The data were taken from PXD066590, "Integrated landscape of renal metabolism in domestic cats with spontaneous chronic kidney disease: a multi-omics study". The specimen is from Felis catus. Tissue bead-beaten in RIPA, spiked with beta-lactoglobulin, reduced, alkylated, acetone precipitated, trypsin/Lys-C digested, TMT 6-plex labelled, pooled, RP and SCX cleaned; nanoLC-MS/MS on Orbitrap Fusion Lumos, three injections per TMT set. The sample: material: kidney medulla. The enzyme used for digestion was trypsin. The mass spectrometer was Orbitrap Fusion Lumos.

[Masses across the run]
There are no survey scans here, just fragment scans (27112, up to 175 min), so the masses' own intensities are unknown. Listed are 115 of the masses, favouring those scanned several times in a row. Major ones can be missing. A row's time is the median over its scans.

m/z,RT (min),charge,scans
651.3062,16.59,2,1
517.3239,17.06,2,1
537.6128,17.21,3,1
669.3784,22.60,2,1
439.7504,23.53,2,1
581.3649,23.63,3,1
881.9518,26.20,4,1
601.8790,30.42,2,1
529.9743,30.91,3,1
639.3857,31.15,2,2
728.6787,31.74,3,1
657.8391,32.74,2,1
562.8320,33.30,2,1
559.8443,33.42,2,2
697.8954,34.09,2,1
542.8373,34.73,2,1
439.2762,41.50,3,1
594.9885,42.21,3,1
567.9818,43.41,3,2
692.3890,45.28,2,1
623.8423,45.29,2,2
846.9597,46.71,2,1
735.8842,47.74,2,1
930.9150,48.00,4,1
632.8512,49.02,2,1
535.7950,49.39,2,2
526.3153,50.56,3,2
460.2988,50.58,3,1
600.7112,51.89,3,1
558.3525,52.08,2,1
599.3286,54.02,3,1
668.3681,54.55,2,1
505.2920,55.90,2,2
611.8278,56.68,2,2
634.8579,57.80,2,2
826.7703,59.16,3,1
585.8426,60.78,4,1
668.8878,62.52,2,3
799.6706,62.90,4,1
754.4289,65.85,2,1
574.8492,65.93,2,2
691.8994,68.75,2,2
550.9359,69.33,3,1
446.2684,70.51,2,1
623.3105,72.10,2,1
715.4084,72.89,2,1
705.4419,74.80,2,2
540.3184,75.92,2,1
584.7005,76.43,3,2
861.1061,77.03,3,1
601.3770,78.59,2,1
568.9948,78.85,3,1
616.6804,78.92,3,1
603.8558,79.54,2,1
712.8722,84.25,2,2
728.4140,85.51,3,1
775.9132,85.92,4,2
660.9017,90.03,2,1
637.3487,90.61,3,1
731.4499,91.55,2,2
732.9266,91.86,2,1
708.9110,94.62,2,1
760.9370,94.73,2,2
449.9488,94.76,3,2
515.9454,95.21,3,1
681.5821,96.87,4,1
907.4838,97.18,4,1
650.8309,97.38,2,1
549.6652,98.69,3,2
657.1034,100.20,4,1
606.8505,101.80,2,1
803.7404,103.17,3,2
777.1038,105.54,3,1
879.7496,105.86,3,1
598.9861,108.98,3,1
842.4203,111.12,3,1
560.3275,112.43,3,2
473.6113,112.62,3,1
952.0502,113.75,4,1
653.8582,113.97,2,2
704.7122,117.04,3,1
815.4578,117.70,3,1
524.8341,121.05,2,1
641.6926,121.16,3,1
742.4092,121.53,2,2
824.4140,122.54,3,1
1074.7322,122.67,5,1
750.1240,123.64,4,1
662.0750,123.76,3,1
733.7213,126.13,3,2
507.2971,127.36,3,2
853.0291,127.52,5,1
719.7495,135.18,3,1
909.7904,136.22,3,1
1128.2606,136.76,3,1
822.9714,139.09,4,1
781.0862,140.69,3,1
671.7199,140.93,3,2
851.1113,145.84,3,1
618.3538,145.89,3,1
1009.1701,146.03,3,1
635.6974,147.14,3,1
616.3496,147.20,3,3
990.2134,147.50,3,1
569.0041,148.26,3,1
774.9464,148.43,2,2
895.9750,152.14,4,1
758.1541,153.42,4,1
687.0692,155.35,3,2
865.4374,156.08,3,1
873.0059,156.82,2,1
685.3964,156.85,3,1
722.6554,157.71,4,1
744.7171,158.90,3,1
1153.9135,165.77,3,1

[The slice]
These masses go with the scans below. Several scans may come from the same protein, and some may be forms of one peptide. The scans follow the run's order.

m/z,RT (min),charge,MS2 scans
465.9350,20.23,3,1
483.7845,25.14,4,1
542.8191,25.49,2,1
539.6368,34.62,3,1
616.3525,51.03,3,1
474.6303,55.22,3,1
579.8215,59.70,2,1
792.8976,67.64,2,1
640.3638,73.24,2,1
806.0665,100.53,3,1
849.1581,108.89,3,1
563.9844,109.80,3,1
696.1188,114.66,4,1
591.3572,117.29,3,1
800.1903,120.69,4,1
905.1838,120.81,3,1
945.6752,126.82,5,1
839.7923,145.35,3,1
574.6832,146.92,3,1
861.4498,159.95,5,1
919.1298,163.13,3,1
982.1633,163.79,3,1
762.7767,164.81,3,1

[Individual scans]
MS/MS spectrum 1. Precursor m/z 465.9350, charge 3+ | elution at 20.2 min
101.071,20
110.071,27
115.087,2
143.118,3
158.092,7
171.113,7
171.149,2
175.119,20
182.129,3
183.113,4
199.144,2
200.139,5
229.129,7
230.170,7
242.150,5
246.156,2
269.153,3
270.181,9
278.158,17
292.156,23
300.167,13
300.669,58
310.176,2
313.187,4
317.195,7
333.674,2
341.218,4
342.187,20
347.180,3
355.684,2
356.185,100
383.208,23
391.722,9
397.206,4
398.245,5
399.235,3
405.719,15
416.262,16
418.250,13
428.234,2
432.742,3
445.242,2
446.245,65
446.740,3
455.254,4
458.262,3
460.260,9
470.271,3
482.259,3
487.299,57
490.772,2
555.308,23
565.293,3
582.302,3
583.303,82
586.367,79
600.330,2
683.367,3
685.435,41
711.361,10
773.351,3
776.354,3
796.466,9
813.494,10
What it could be: {"(+229.16)-SEHQVVAVAAR": "99%"}
Matched peaks: {"immonium Q": 101.071, "immonium H": 110.071, "VA-CO internal": 143.118, "y1-NH3": 158.092, "VA internal": 171.113, "VV-CO internal": 171.149, "y1": 175.119, "VV internal": 199.144, "y2-NH3": 229.129, "cleaved tag": 230.170, "AVA internal": 242.150, "y2": 246.156, "VVA internal": 270.181, "b3(2+)": 292.156, "y3-NH3": 300.167, "AVAA internal": 313.187, "y3": 317.195, "VAVA internal": 341.218, "b4-H2O(2+)": 347.180, "b4(2+)": 356.185, "b5-NH3(2+)": 397.206, "y4-NH3": 399.235, "b5(2+)": 405.719, "y4": 416.262, "a2": 418.250, "b2-H2O": 428.234, "b2": 446.245, "b6-NH3(2+)": 446.740, "b6(2+)": 455.254, "precursor-NH3(3+)": 460.260, "y5-NH3": 470.271, "b7-NH3(2+)": 482.259, "y5": 487.299, "b7(2+)": 490.772, "a3": 555.308, "b3-H2O": 565.293, "b3": 583.303, "y6": 586.367, "a4": 683.367, "y7": 685.435, "b4": 711.361, "y8-NH3": 796.466, "y8": 813.494}

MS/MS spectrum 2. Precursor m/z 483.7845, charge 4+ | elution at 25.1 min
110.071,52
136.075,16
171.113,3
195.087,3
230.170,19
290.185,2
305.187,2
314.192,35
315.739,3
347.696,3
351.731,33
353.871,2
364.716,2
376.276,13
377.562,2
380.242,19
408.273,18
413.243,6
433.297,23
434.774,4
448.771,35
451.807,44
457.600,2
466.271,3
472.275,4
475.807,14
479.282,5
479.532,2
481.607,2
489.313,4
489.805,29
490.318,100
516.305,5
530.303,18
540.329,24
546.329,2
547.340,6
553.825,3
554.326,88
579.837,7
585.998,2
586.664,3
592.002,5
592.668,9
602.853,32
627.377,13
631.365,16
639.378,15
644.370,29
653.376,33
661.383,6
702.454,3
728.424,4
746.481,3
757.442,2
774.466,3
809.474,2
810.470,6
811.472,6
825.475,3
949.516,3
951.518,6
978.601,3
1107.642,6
What it could be: {"(+229.16)-K(+229.16)DLYEPTHGGK(+229.16)": "99%"}
Matched peaks: {"immonium H": 110.071, "immonium Y": 136.075, "HG internal": 195.087, "cleaved tag": 230.170, "y4(2+)": 314.192, "b2(2+)": 351.731, "y5(2+)": 364.716, "y1": 376.276, "b3(2+)": 408.273, "y6(2+)": 413.243, "y2": 433.297, "precursor-H2O(4+)": 479.282, "precursor-NH3(4+)": 479.532, "b8(3+)": 481.607, "b4(2+)": 489.805, "y3": 490.318, "b5(2+)": 554.326, "b6(2+)": 602.853, "y4": 627.377, "b7-H2O(2+)": 644.370, "b7(2+)": 653.376, "b2": 702.454, "y5": 728.424, "y6": 825.475, "b4": 978.601, "b5": 1107.642}

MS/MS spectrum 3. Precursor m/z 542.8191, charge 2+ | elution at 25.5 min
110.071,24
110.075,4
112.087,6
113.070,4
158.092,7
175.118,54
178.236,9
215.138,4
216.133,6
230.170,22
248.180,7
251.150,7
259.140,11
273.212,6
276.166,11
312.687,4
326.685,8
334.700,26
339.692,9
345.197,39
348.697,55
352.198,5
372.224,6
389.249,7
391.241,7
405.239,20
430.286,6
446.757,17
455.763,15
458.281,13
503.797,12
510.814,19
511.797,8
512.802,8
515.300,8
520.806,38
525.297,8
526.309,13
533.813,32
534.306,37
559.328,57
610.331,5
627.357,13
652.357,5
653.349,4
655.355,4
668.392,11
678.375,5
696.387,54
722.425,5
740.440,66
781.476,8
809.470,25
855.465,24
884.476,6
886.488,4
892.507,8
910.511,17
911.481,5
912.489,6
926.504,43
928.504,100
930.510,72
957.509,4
What it could be: {"(+229.16)-DLTHLTR": "99%"}
Matched peaks: {"immonium H": 110.071, "immonium R-NH3": 112.087, "y1-NH3": 158.092, "y1": 175.118, "LT internal": 215.138, "cleaved tag": 230.170, "HL internal": 251.150, "y2-NH3": 259.140, "y2": 276.166, "b4-H2O(2+)": 339.692, "b1": 345.197, "b4(2+)": 348.697, "LTH internal": 352.198, "y3-NH3": 372.224, "y3": 389.249, "b5(2+)": 405.239, "a2": 430.286, "b6-H2O(2+)": 446.757, "b6(2+)": 455.763, "b2": 458.281, "y4": 526.309, "precursor-H2O(2+)": 533.813, "precursor-NH3(2+)": 534.306, "b3": 559.328, "y5-NH3": 610.331, "y5": 627.357, "a4": 668.392, "b4-H2O": 678.375, "b4": 696.387, "y6-H2O": 722.425, "y6": 740.440, "a5": 781.476, "b5": 809.470, "b6-H2O": 892.507, "b6": 910.511}

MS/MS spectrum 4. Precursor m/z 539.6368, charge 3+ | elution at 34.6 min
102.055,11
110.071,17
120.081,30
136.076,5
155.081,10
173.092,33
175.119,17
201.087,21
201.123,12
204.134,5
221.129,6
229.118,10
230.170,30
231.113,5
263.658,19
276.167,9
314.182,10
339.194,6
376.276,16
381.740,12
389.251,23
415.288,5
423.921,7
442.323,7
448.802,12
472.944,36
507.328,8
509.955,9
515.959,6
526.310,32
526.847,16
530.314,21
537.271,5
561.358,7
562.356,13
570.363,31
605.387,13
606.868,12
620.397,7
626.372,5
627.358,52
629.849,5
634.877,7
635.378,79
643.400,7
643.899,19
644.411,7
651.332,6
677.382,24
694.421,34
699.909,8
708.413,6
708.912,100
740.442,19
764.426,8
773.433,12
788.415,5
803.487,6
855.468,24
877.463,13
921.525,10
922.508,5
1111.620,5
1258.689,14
Relative to scan 3, this peptide measures about 532.26 Da heavier. The peaks in common include scan 3's y1, y2, y3, y4, y5 and y6. Shifted by that mass: that scan's b1 to 877.463 (b6 here).
What it could be: {"AEFGK(+229.16)DLTHLTR": "99%"}
Matched peaks: {"immonium E": 102.055, "immonium H": 110.071, "immonium F": 120.081, "a2": 173.092, "y1": 175.119, "b2": 201.087, "DL-CO internal": 201.123, "DL internal": 229.118, "cleaved tag": 230.170, "y4(2+)": 263.658, "y2": 276.167, "y5(2+)": 314.182, "y3": 389.251, "GK(+229.16) internal": 415.288, "y9(3+)": 423.921, "y10(3+)": 472.944, "y11(3+)": 515.959, "y4": 526.310, "GK(+229.16)D internal": 530.314, "FGK(+229.16) internal": 562.356, "y8(2+)": 606.868, "y9-H2O(2+)": 626.372, "y5": 627.358, "y9(2+)": 635.378, "GK(+229.16)DL internal": 643.400, "FGK(+229.16)D internal": 677.382, "y10-H2O(2+)": 699.909, "y10(2+)": 708.912, "y6": 740.442, "y11-H2O(2+)": 764.426, "y11(2+)": 773.433, "y7": 855.468, "b6": 877.463}

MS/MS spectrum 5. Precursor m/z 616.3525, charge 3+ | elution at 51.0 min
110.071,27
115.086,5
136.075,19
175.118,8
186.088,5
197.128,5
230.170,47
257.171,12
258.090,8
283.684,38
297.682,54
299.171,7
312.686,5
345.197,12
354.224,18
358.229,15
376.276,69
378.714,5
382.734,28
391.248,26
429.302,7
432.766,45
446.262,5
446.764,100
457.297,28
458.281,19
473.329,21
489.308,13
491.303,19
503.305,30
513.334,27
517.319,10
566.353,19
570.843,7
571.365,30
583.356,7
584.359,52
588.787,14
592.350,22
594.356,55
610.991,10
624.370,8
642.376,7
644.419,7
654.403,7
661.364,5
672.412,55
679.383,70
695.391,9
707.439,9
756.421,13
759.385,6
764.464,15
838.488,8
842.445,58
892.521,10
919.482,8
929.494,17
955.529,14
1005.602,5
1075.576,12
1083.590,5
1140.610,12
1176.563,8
What it could be: no reliable match
A peptide near this m/z would explain some peaks: (+229.16)-DLLTPC(+57.02)YNEHK(+229.16) (3+, m/z 616.66): y1 376.276, b2 458.281, y2 513.334, b3 571.365, y3 642.376, b4 672.412, y4 756.421, y5 919.482, b6 929.494, y7 1176.563

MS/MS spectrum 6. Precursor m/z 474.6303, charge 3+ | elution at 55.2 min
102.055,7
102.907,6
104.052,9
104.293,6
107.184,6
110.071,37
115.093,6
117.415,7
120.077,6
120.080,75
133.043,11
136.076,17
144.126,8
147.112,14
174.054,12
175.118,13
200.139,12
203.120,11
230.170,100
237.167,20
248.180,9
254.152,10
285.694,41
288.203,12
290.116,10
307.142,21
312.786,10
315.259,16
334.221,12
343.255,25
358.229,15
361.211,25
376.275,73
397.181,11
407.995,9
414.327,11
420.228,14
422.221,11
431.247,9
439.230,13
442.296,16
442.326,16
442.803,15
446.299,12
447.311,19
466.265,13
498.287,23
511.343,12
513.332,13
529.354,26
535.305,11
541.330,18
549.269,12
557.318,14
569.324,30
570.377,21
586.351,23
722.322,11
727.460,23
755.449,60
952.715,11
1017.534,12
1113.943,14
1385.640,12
What it could be: {"(+229.16)-LVSPEPPPK(+229.16)": "99%"}
Matched peaks: {"immonium E": 102.055, "cleaved tag": 230.170, "y2(2+)": 237.167, "y3(2+)": 285.694, "a1": 315.259, "y4(2+)": 334.221, "b1": 343.255, "y1": 376.275, "a2": 414.327, "b2": 442.326, "b3-H2O": 511.343, "b3": 529.354, "y3": 570.377, "b5": 755.449}

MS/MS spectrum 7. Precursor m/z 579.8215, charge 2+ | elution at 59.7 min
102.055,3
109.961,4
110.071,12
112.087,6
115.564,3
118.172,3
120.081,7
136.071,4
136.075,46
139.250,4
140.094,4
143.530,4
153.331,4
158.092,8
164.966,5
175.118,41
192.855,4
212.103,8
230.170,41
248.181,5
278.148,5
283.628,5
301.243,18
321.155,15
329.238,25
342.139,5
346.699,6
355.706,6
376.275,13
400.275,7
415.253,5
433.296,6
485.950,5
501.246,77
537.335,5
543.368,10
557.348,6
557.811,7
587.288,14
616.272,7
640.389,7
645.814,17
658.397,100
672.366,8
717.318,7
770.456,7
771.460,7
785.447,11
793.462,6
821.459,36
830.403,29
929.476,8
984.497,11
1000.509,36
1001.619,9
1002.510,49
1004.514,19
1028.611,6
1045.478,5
What it could be: {"(+229.16)-VLTDYYR": "99%"}
Matched peaks: {"immonium R-NH3": 112.087, "immonium Y": 136.075, "y1-NH3": 158.092, "y1": 175.118, "cleaved tag": 230.170, "a1": 301.243, "y2-NH3": 321.155, "b1": 329.238, "y3": 501.246, "b3": 543.368, "y4": 616.272, "b4-H2O": 640.389, "b4": 658.397, "y5": 717.318, "a5": 793.462, "b5": 821.459, "y6": 830.403}

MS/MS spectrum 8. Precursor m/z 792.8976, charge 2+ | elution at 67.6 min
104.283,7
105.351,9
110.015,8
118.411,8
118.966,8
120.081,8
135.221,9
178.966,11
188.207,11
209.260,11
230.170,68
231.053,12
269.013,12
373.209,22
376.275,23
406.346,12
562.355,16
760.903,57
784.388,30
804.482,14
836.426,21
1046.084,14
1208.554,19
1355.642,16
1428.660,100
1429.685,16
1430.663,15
What it could be: {"(+229.16)-FNEENC(+57.02)WK(+229.16)": "98%"}
Matched peaks: {"immonium F": 120.081, "cleaved tag": 230.170, "y1": 376.275, "y2": 562.355, "precursor-NH3(2+)": 784.388, "y4": 836.426, "y7": 1208.554}

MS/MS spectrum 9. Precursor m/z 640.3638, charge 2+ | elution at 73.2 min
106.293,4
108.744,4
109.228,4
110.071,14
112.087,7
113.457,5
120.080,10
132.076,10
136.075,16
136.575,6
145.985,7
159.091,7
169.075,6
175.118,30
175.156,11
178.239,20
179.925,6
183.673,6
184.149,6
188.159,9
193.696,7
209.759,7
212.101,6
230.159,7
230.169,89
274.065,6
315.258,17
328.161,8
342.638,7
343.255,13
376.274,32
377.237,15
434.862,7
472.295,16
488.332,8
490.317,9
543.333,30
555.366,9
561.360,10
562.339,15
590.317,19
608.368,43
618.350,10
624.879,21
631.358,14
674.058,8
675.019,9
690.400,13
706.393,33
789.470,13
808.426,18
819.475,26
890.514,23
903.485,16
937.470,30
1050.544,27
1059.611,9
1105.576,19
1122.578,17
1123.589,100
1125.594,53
What it could be: {"(+229.16)-IEAYLAQSR": "99%"}
Matched peaks: {"immonium R-NH3": 112.087, "immonium Y": 136.075, "y1": 175.118, "cleaved tag": 230.169, "a1": 315.258, "b1": 343.255, "b2": 472.295, "b3": 543.333, "precursor-H2O(2+)": 631.358, "b4": 706.393, "y7": 808.426, "b5": 819.475, "b6": 890.514, "y8": 937.470}

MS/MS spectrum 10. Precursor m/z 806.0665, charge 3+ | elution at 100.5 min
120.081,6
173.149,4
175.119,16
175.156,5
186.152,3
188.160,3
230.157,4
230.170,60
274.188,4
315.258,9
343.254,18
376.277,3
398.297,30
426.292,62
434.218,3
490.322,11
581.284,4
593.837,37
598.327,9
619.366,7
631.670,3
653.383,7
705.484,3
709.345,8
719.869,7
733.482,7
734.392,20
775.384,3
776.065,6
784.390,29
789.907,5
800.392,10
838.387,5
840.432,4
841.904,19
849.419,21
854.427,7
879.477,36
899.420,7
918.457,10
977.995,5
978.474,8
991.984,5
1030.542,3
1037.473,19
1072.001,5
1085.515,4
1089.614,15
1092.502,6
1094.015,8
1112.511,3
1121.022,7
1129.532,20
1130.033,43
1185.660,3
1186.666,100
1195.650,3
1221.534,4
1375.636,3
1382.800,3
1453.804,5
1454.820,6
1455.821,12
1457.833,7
What it could be: {"(+229.16)-LFEDDENEK(+229.16)EQFC(+57.02)VR": "99%"}
Matched peaks: {"immonium F": 120.081, "y1": 175.119, "cleaved tag": 230.170, "y2": 274.188, "a1": 315.258, "b1": 343.254, "y3": 434.218, "b2": 490.322, "y4": 581.284, "y7(2+)": 598.327, "b3": 619.366, "y5": 709.345, "y9(2+)": 719.869, "b4": 734.392, "y10-H2O(2+)": 775.384, "y10(2+)": 784.390, "b9(2+)": 789.907, "precursor-NH3(3+)": 800.392, "y6": 838.387, "y11(2+)": 841.904, "b5": 849.419, "b10(2+)": 854.427, "y12(2+)": 899.420, "b11(2+)": 918.457, "b12(2+)": 991.984, "y14(2+)": 1037.473, "b13(2+)": 1072.001, "b7": 1092.502, "y7": 1195.650}

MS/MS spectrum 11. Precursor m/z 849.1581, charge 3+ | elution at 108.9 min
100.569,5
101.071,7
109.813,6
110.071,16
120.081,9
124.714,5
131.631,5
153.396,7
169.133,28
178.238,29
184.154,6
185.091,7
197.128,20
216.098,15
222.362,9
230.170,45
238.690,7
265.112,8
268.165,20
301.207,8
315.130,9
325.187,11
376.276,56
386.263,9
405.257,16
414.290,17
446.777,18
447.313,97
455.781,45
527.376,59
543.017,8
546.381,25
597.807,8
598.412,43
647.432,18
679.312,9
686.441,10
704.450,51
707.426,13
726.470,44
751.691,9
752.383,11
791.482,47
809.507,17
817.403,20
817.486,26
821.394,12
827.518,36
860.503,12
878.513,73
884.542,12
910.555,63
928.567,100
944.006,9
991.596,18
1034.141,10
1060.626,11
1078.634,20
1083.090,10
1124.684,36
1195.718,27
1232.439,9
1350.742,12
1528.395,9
What it could be: {"(+229.16)-ALLAQTTPVAGSQSLSSGTVAK(+229.16)": "99%"}
Matched peaks: {"immonium Q": 101.071, "PV-CO internal": 169.133, "PV internal": 197.128, "SQ internal": 216.098, "cleaved tag": 230.170, "PVA internal": 268.165, "b1": 301.207, "PVAG internal": 325.187, "y1": 376.276, "b2": 414.290, "y2": 447.313, "b3": 527.376, "y3": 546.381, "b4": 598.412, "y4": 647.432, "y5-H2O": 686.441, "y5": 704.450, "b5": 726.470, "y6": 791.482, "b6-H2O": 809.507, "b6": 827.518, "y7-H2O": 860.503, "y7": 878.513, "b7-H2O": 910.555, "b7": 928.567, "y8": 991.596, "y9-H2O": 1060.626, "y9": 1078.634, "b9": 1124.684, "b10": 1195.718, "y12": 1350.742}

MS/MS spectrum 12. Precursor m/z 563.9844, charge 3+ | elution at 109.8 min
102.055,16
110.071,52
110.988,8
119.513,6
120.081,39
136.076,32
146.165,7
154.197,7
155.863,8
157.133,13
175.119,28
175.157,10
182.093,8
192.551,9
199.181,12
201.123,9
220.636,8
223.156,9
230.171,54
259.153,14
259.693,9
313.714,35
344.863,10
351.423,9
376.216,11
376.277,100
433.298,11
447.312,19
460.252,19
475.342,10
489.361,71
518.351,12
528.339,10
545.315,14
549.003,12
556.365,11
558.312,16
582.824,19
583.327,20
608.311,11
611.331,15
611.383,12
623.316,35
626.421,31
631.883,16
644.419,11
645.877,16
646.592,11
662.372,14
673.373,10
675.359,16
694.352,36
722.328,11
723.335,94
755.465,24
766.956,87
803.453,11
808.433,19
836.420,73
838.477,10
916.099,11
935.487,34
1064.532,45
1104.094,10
What it could be: {"(+229.16)-FC(+57.02)ADLVEHLK(+229.16)": "99%"}
Matched peaks: {"immonium E": 102.055, "immonium H": 110.071, "immonium F": 120.081, "cleaved tag": 230.171, "y3(2+)": 313.714, "y1": 376.277, "y2": 489.361, "precursor-NH3(3+)": 558.312, "b3": 608.311, "y3": 626.421, "b4": 723.335, "y4": 755.465, "b5": 836.420, "b6": 935.487, "b7": 1064.532}

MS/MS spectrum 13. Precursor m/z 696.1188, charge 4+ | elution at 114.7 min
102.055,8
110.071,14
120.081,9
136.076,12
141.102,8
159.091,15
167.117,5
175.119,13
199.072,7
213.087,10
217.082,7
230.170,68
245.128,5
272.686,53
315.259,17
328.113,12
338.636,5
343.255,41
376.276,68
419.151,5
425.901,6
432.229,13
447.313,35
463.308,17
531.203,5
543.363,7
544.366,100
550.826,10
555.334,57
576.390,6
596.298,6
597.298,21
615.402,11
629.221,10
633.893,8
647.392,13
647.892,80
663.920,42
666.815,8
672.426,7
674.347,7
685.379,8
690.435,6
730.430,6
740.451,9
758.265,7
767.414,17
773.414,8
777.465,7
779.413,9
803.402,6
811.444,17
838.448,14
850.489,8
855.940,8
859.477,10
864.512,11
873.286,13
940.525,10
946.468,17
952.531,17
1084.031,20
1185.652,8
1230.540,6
What it could be: {"(+229.16)-IPDPDAVK(+229.16)PDDWDEDAPAK(+229.16)": "99%"}
Matched peaks: {"immonium E": 102.055, "immonium W": 159.091, "PD internal": 213.087, "cleaved tag": 230.170, "y3(2+)": 272.686, "a1": 315.259, "DPD internal": 328.113, "b1": 343.255, "y1": 376.276, "y2": 447.313, "y3": 544.366, "b3": 555.334, "y4": 615.402, "PDDWD internal": 629.221, "b8(2+)": 647.892, "y5": 730.430, "PDAVK(+229.16) internal": 740.451, "PDDWDE internal": 758.265, "b5": 767.414, "b11(2+)": 811.444, "b6": 838.448, "y6": 859.477, "b15(2+)": 1084.031}

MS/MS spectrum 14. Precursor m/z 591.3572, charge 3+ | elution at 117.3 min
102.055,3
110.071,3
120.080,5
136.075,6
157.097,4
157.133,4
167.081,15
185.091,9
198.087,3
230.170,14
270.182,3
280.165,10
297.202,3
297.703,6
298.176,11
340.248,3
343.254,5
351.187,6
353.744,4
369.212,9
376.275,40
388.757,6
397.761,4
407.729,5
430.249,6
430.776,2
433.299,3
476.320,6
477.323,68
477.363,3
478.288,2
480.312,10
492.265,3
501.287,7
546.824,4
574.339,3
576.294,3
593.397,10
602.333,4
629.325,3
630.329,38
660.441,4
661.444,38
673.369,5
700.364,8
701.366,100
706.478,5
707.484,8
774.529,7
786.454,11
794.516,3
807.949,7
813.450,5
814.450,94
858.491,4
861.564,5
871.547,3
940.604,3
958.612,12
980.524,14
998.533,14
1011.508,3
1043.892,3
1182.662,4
What it could be: {"(+229.16)-AEAEALPSLAITK(+229.16)": "99%"}
Matched peaks: {"immonium E": 102.055, "PS-CO internal": 157.097, "PS-H2O internal": 167.081, "PS internal": 185.091, "cleaved tag": 230.170, "LPS-H2O internal": 280.165, "LPS internal": 298.176, "ALPS internal": 369.212, "y1": 376.275, "b2": 430.249, "y2": 477.323, "b3": 501.287, "a4": 602.333, "b4": 630.329, "y4": 661.444, "a5": 673.369, "b5": 701.366, "y5": 774.529, "a6": 786.454, "b6": 814.450, "y6": 861.564, "y7-H2O": 940.604, "y7": 958.612, "b8-H2O": 980.524, "b8": 998.533, "b10": 1182.662}

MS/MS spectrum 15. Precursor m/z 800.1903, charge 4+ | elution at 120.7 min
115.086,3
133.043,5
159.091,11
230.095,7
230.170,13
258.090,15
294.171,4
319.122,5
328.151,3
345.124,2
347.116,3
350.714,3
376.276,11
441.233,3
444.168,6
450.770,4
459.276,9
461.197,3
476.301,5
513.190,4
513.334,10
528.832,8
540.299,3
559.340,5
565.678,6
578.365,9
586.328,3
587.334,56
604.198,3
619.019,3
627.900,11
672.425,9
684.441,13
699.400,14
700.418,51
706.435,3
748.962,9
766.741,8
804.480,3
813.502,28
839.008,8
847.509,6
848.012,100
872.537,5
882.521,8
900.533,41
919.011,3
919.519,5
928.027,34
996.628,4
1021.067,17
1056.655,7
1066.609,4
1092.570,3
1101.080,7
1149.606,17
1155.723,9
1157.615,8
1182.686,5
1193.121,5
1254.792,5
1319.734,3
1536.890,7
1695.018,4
What it could be: {"(+229.16)-GTAQILSPC(+57.02)WC(+57.02)PTELVVK(+229.16)GEHK(+229.16)": "99%"}
Matched peaks: {"immonium C(cam)": 133.043, "immonium W": 159.091, "PC(+57.02)-CO internal": 230.095, "cleaved tag": 230.170, "PC(+57.02) internal": 258.090, "C(+57.02)W-CO internal": 319.122, "PTE internal": 328.151, "SPC(+57.02) internal": 345.124, "C(+57.02)W internal": 347.116, "y1": 376.276, "PTEL internal": 441.233, "PC(+57.02)W internal": 444.168, "b3": 459.276, "y2": 513.334, "y5(2+)": 528.832, "PTELV internal": 540.299, "a4": 559.340, "y11(3+)": 565.678, "y6(2+)": 578.365, "b4": 587.334, "PC(+57.02)WC(+57.02) internal": 604.198, "y12(3+)": 619.019, "y7(2+)": 627.900, "a5": 672.425, "y8(2+)": 684.441, "y4": 699.400, "b5": 700.418, "y9(2+)": 748.962, "y15(3+)": 766.741, "b6": 813.502, "y11-H2O(2+)": 839.008, "y11(2+)": 848.012, "a7": 872.537, "b7-H2O": 882.521, "b7": 900.533, "y12-NH3(2+)": 919.519, "y12(2+)": 928.027, "y13(2+)": 1021.067, "y5": 1056.655, "y14-NH3(2+)": 1092.570, "y14(2+)": 1101.080, "y15(2+)": 1149.606, "y6": 1155.723, "b9": 1157.615, "y16(2+)": 1193.121, "y7": 1254.792, "y11": 1695.018}

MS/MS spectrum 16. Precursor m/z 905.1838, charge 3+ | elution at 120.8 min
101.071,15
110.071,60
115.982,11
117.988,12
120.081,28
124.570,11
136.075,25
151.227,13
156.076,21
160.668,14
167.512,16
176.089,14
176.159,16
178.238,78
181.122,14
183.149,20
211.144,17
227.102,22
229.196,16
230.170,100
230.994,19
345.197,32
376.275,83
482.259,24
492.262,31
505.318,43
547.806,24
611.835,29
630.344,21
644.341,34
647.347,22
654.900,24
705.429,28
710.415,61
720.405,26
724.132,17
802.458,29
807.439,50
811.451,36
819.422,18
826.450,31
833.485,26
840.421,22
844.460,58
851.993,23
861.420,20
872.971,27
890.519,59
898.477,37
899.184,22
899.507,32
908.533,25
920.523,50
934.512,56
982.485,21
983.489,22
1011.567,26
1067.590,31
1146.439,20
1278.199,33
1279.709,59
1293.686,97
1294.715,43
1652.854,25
What it could be: {"(+229.16)-DFITLDK(+229.16)QPSVLSSGYQK(+229.16)": "99%"}
Matched peaks: {"immonium Q": 101.071, "immonium F": 120.081, "immonium Y": 136.075, "cleaved tag": 230.170, "b1": 345.197, "y1": 376.275, "b2": 492.262, "b8(2+)": 710.415, "b10(2+)": 802.458, "y5": 811.451, "b11(2+)": 851.993, "y12(2+)": 890.519, "y6": 898.477, "precursor-H2O(3+)": 899.184, "precursor-NH3(3+)": 899.507, "b12(2+)": 908.533, "b6": 934.512, "y7": 1011.567, "y10": 1294.715}

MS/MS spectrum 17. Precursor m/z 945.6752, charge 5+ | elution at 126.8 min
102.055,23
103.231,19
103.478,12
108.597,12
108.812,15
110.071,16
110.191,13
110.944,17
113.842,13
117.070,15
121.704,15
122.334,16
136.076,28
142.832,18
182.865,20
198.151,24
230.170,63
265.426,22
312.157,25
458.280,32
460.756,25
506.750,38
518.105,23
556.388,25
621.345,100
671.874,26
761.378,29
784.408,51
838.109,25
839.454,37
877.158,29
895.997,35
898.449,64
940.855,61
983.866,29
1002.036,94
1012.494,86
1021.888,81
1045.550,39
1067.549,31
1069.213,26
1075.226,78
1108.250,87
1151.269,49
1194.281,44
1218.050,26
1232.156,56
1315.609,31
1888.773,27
What it could be: {"(+229.16)-DIYYNNMEEVC(+57.02)GGEK(+229.16)PYLSPDILEEK(+229.16)HC(+57.02)EFK(+229.16) at M+1": "99%"}
Matched peaks: {"immonium E": 102.055, "immonium H": 110.071, "immonium Y": 136.076, "cleaved tag": 230.170, "b2": 458.280, "b3": 621.345, "b4": 784.408, "y9(2+)": 839.454, "y10(2+)": 895.997, "b5": 898.449, "y17(3+)": 940.855, "y18(3+)": 983.866, "y12(2+)": 1002.036, "b6": 1012.494, "y20(3+)": 1021.888, "y13(2+)": 1045.550, "y21(3+)": 1075.226, "y22(3+)": 1108.250, "y23(3+)": 1151.269, "y24(3+)": 1194.281, "y16(2+)": 1232.156}

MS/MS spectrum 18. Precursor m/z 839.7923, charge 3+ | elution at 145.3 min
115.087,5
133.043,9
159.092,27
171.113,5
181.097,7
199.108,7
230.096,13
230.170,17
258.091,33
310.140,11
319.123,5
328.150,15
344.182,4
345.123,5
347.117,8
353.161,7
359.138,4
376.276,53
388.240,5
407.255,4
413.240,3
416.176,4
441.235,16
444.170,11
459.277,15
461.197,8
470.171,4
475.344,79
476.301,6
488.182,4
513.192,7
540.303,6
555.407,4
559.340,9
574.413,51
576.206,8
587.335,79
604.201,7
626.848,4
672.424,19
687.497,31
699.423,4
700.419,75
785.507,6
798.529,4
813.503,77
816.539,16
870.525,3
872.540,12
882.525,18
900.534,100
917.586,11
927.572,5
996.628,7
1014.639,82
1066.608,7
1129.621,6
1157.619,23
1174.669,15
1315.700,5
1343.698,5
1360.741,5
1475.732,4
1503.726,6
Against scan 15, the neutral mass is about 680.38 Da lighter. Shared peaks include scan 15's b3, b4, b5, b6, b7, b9 and y1. Moved by the same mass: that scan's y6 to 475.344 (y2 here), y7 to 574.413 (y3 here), y11 to 1014.639 (y7 here).
What it could be: {"(+229.16)-GTAQILSPC(+57.02)WC(+57.02)PTELVVK(+229.16)": "99%"}
Matched peaks: {"immonium C(cam)": 133.043, "immonium W": 159.092, "PT-CO internal": 171.113, "PT-H2O internal": 181.097, "PT internal": 199.108, "PC(+57.02)-CO internal": 230.096, "cleaved tag": 230.170, "PC(+57.02) internal": 258.091, "PTE-H2O internal": 310.140, "C(+57.02)W-CO internal": 319.123, "PTE internal": 328.150, "TEL internal": 344.182, "SPC(+57.02) internal": 345.123, "C(+57.02)W internal": 347.117, "C(+57.02)PT internal": 359.138, "y1": 376.276, "b2": 388.240, "PTEL internal": 441.235, "PC(+57.02)W internal": 444.170, "b3": 459.277, "y2": 475.344, "C(+57.02)PTE internal": 488.182, "PTELV internal": 540.303, "a4": 559.340, "y3": 574.413, "b4": 587.335, "PC(+57.02)WC(+57.02) internal": 604.201, "a5": 672.424, "y4": 687.497, "b5": 700.419, "a6": 785.507, "y5-H2O": 798.529, "b6": 813.503, "y5": 816.539, "a7": 872.540, "b7-H2O": 882.525, "b7": 900.534, "y6": 917.586, "y7-H2O": 996.628, "y7": 1014.639, "a9": 1129.621, "b9": 1157.619, "y8": 1174.669, "a10": 1315.700, "b10": 1343.698, "y9": 1360.741, "a11": 1475.732, "b11": 1503.726}

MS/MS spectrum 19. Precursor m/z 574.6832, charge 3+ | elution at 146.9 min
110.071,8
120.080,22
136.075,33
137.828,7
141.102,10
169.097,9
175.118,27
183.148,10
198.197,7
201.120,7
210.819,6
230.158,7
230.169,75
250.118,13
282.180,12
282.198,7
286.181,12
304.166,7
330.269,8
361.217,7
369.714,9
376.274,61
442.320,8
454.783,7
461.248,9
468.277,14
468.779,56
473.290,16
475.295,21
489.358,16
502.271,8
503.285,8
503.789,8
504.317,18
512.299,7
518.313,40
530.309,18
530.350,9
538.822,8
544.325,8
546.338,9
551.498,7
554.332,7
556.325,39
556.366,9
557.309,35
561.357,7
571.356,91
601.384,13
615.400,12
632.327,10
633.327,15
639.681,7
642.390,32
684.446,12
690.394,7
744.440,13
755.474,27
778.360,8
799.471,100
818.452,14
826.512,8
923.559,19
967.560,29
What it could be: {"(+229.16)-VLELDPALAPIVSR": "99%"}
Matched peaks: {"y1": 175.118, "cleaved tag": 230.169, "PAL internal": 282.180, "y5(2+)": 286.181, "y3": 361.217, "b2": 442.320, "y5-NH3": 554.332, "b3": 571.356, "y6": 642.390, "b4": 684.446, "y7": 755.474, "b5": 799.471, "y8": 826.512, "y9": 923.559, "b7": 967.560}

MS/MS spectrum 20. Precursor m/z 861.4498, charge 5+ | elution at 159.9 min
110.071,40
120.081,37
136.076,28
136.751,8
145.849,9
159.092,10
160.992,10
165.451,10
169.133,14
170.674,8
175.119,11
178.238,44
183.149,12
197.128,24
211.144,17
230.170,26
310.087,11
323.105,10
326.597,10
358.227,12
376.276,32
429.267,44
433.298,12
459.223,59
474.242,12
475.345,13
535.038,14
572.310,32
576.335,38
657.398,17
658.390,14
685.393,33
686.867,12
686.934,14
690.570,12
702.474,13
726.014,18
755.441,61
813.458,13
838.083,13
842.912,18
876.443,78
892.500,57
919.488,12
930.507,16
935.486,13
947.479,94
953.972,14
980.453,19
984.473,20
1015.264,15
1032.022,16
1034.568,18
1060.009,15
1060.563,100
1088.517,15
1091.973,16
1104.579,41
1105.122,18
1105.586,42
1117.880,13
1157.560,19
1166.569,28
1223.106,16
What it could be: {"(+229.16)-QAFQGDAIPVFDLLILGVGPDGHTC(+57.02)SLFPDHPLLQER at M+1": "90%"}
Matched peaks: {"immonium H": 110.071, "immonium F": 120.081, "PV-CO internal": 169.133, "y1": 175.119, "IP-CO internal": 183.149, "PV internal": 197.128, "IP internal": 211.144, "cleaved tag": 230.170, "b1": 358.227, "b2": 429.267, "PVFD internal": 459.223, "PVFDL internal": 572.310, "b3": 576.335, "y5": 658.390, "PVFDLL internal": 685.393, "y19(3+)": 726.014, "y6": 755.441, "b6": 876.443, "y7": 892.500, "a7": 919.488, "b7": 947.479, "y16(2+)": 953.972, "y18(2+)": 1060.009, "b8": 1060.563, "y19(2+)": 1088.517, "y9": 1104.579, "y9 iso1": 1105.586, "y21-H2O(2+)": 1157.560, "y21(2+)": 1166.569, "y22(2+)": 1223.106}

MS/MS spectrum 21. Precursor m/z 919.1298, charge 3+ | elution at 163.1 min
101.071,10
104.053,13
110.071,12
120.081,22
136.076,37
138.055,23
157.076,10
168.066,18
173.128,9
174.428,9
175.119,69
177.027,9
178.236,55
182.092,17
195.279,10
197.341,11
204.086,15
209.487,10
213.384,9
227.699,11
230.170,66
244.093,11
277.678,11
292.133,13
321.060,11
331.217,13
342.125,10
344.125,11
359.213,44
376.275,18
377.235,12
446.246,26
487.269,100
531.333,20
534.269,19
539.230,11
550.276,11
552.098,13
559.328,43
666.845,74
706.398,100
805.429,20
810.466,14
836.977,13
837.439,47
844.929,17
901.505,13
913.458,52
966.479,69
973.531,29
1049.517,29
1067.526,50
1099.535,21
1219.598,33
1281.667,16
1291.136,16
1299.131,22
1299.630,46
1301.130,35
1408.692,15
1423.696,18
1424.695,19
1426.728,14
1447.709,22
What it could be: {"(+229.16)-ESIFMETLQDIMDYYK(+229.16)DR": "99%"}
Matched peaks: {"immonium Q": 101.071, "immonium M": 104.053, "immonium F": 120.081, "immonium Y": 136.076, "y1": 175.119, "cleaved tag": 230.170, "QD internal": 244.093, "a1": 331.217, "b1": 359.213, "b2": 446.246, "y5(2+)": 487.269, "a3": 531.333, "b3": 559.328, "y8(2+)": 666.845, "b4": 706.398, "y4": 810.466, "b5": 837.439, "y11(2+)": 844.929, "precursor-NH3(3+)": 913.458, "b6": 966.479, "y5": 973.531, "b7-H2O": 1049.517, "b7": 1067.526, "y7": 1219.598, "b17(2+)": 1291.136, "b10": 1423.696, "b10 iso1": 1424.695, "y9": 1447.709}

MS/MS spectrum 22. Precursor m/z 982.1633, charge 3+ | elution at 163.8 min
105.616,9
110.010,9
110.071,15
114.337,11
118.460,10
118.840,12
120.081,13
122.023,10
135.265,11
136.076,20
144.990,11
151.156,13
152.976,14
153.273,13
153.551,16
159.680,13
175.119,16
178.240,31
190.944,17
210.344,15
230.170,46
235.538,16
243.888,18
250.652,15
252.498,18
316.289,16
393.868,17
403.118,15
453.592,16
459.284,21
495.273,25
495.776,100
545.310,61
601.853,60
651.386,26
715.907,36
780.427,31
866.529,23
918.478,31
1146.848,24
What it could be: {"(+229.16)-K(+229.16)QC(+57.02)DVLVEEFEEVIEDWYR": "90%"}
Matched peaks: {"immonium F": 120.081, "immonium Y": 136.076, "y1": 175.119, "cleaved tag": 230.170, "b4(2+)": 495.776, "b5(2+)": 545.310, "b6(2+)": 601.853, "b7(2+)": 651.386, "b8(2+)": 715.907, "b9(2+)": 780.427, "b11(2+)": 918.478}

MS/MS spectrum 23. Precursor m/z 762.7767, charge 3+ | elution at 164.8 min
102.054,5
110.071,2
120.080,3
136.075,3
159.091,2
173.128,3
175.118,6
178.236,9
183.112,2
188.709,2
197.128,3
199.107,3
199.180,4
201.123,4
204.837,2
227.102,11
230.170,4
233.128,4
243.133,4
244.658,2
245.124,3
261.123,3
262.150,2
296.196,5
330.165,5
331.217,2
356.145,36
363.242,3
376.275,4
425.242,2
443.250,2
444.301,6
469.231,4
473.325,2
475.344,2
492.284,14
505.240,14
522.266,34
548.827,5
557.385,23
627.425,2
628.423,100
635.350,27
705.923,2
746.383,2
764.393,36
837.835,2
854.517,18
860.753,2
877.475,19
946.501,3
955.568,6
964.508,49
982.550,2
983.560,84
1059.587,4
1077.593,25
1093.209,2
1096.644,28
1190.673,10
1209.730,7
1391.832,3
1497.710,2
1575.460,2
What it could be: {"(+229.16)-TLLAPEEILLSIEIPYSR": "99%"}
Matched peaks: {"immonium E": 102.054, "immonium Y": 136.075, "LS-CO internal": 173.128, "y1": 175.118, "LS-H2O internal": 183.112, "PE-CO internal": 199.107, "LS internal": 201.123, "PE internal": 227.102, "cleaved tag": 230.170, "PY-CO internal": 233.128, "EI internal": 243.133, "y2-NH3": 245.124, "PY internal": 261.123, "y2": 262.150, "SIE internal": 330.165, "b1": 331.217, "PEE internal": 356.145, "LSIE internal": 443.250, "b2": 444.301, "PEEI internal": 469.231, "y4-NH3": 505.240, "y4": 522.266, "b3": 557.385, "b4": 628.423, "y5": 635.350, "y6-H2O": 746.383, "y6": 764.393, "b6": 854.517, "y7": 877.475, "y8-H2O": 946.501, "a7": 955.568, "y8": 964.508, "b7": 983.560, "y9-H2O": 1059.587, "y9": 1077.593, "b8": 1096.644, "y10": 1190.673, "b9": 1209.730, "b11-H2O": 1391.832}

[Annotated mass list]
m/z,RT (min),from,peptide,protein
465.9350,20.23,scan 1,(+229.16)-SEHQVVAVAAR,BAX
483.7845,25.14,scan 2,(+229.16)-K(+229.16)DLYEPTHGGK(+229.16),PAPSS2
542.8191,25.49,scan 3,(+229.16)-DLTHLTR,BAX
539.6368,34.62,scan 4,AEFGK(+229.16)DLTHLTR,BAX
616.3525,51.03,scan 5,not assigned,-
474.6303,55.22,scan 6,(+229.16)-LVSPEPPPK(+229.16),EPB41L1
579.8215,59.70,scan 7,(+229.16)-VLTDYYR,PAPSS2
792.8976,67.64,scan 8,(+229.16)-FNEENC(+57.02)WK(+229.16),XDH
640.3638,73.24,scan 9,(+229.16)-IEAYLAQSR,SLC4A1
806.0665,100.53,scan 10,(+229.16)-LFEDDENEK(+229.16)EQFC(+57.02)VR,PALM2AKAP2
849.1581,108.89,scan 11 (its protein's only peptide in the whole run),(+229.16)-ALLAQTTPVAGSQSLSSGTVAK(+229.16),SRRM2 (rests on one peptide)
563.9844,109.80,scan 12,(+229.16)-FC(+57.02)ADLVEHLK(+229.16),a variant or close relative of HPRT1
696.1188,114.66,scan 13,(+229.16)-IPDPDAVK(+229.16)PDDWDEDAPAK(+229.16),CANX
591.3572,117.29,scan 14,(+229.16)-AEAEALPSLAITK(+229.16),PAPSS2
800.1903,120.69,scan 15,(+229.16)-GTAQILSPC(+57.02)WC(+57.02)PTELVVK(+229.16)GEHK(+229.16),BAX
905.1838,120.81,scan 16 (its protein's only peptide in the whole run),(+229.16)-DFITLDK(+229.16)QPSVLSSGYQK(+229.16),TOR1AIP1 (rests on one peptide)
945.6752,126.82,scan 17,(+229.16)-DIYYNNMEEVC(+57.02)GGEK(+229.16)PYLSPDILEEK(+229.16)HC(+57.02)EFK(+229.16) at M+1,ATL3
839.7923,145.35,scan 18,(+229.16)-GTAQILSPC(+57.02)WC(+57.02)PTELVVK(+229.16),BAX
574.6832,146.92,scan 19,(+229.16)-VLELDPALAPIVSR,AIP
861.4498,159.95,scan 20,(+229.16)-QAFQGDAIPVFDLLILGVGPDGHTC(+57.02)SLFPDHPLLQER at M+1,PGLS
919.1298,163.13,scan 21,(+229.16)-ESIFMETLQDIMDYYK(+229.16)DR,AZGP1
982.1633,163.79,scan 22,(+229.16)-K(+229.16)QC(+57.02)DVLVEEFEEVIEDWYR,CNPY3
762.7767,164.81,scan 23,(+229.16)-TLLAPEEILLSIEIPYSR,XDH

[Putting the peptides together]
- Scans 1, 3, 4, 15 and 18: 5 peptides of Trans-1,2-dihydrobenzene-1,2-diol dehydrogenase (BAX, A0ABI7Y8B6). These scans cover residues 27-37, 152-163 and 245-266 of its 335 residues.
- Scans 2, 7 and 14: 3 peptides of 3'-phosphoadenosine 5'-phosphosulfate synthase 2 (PAPSS2, A0ABI7WD07). These scans cover residues 250-262, 535-545 and 614-620 of its 626 residues.
- Scans 8 and 23: 2 peptides of Xanthine dehydrogenase/oxidase (XDH, Q9MYW6). These scans cover residues 394-411 and 986-993 of its 1331 residues.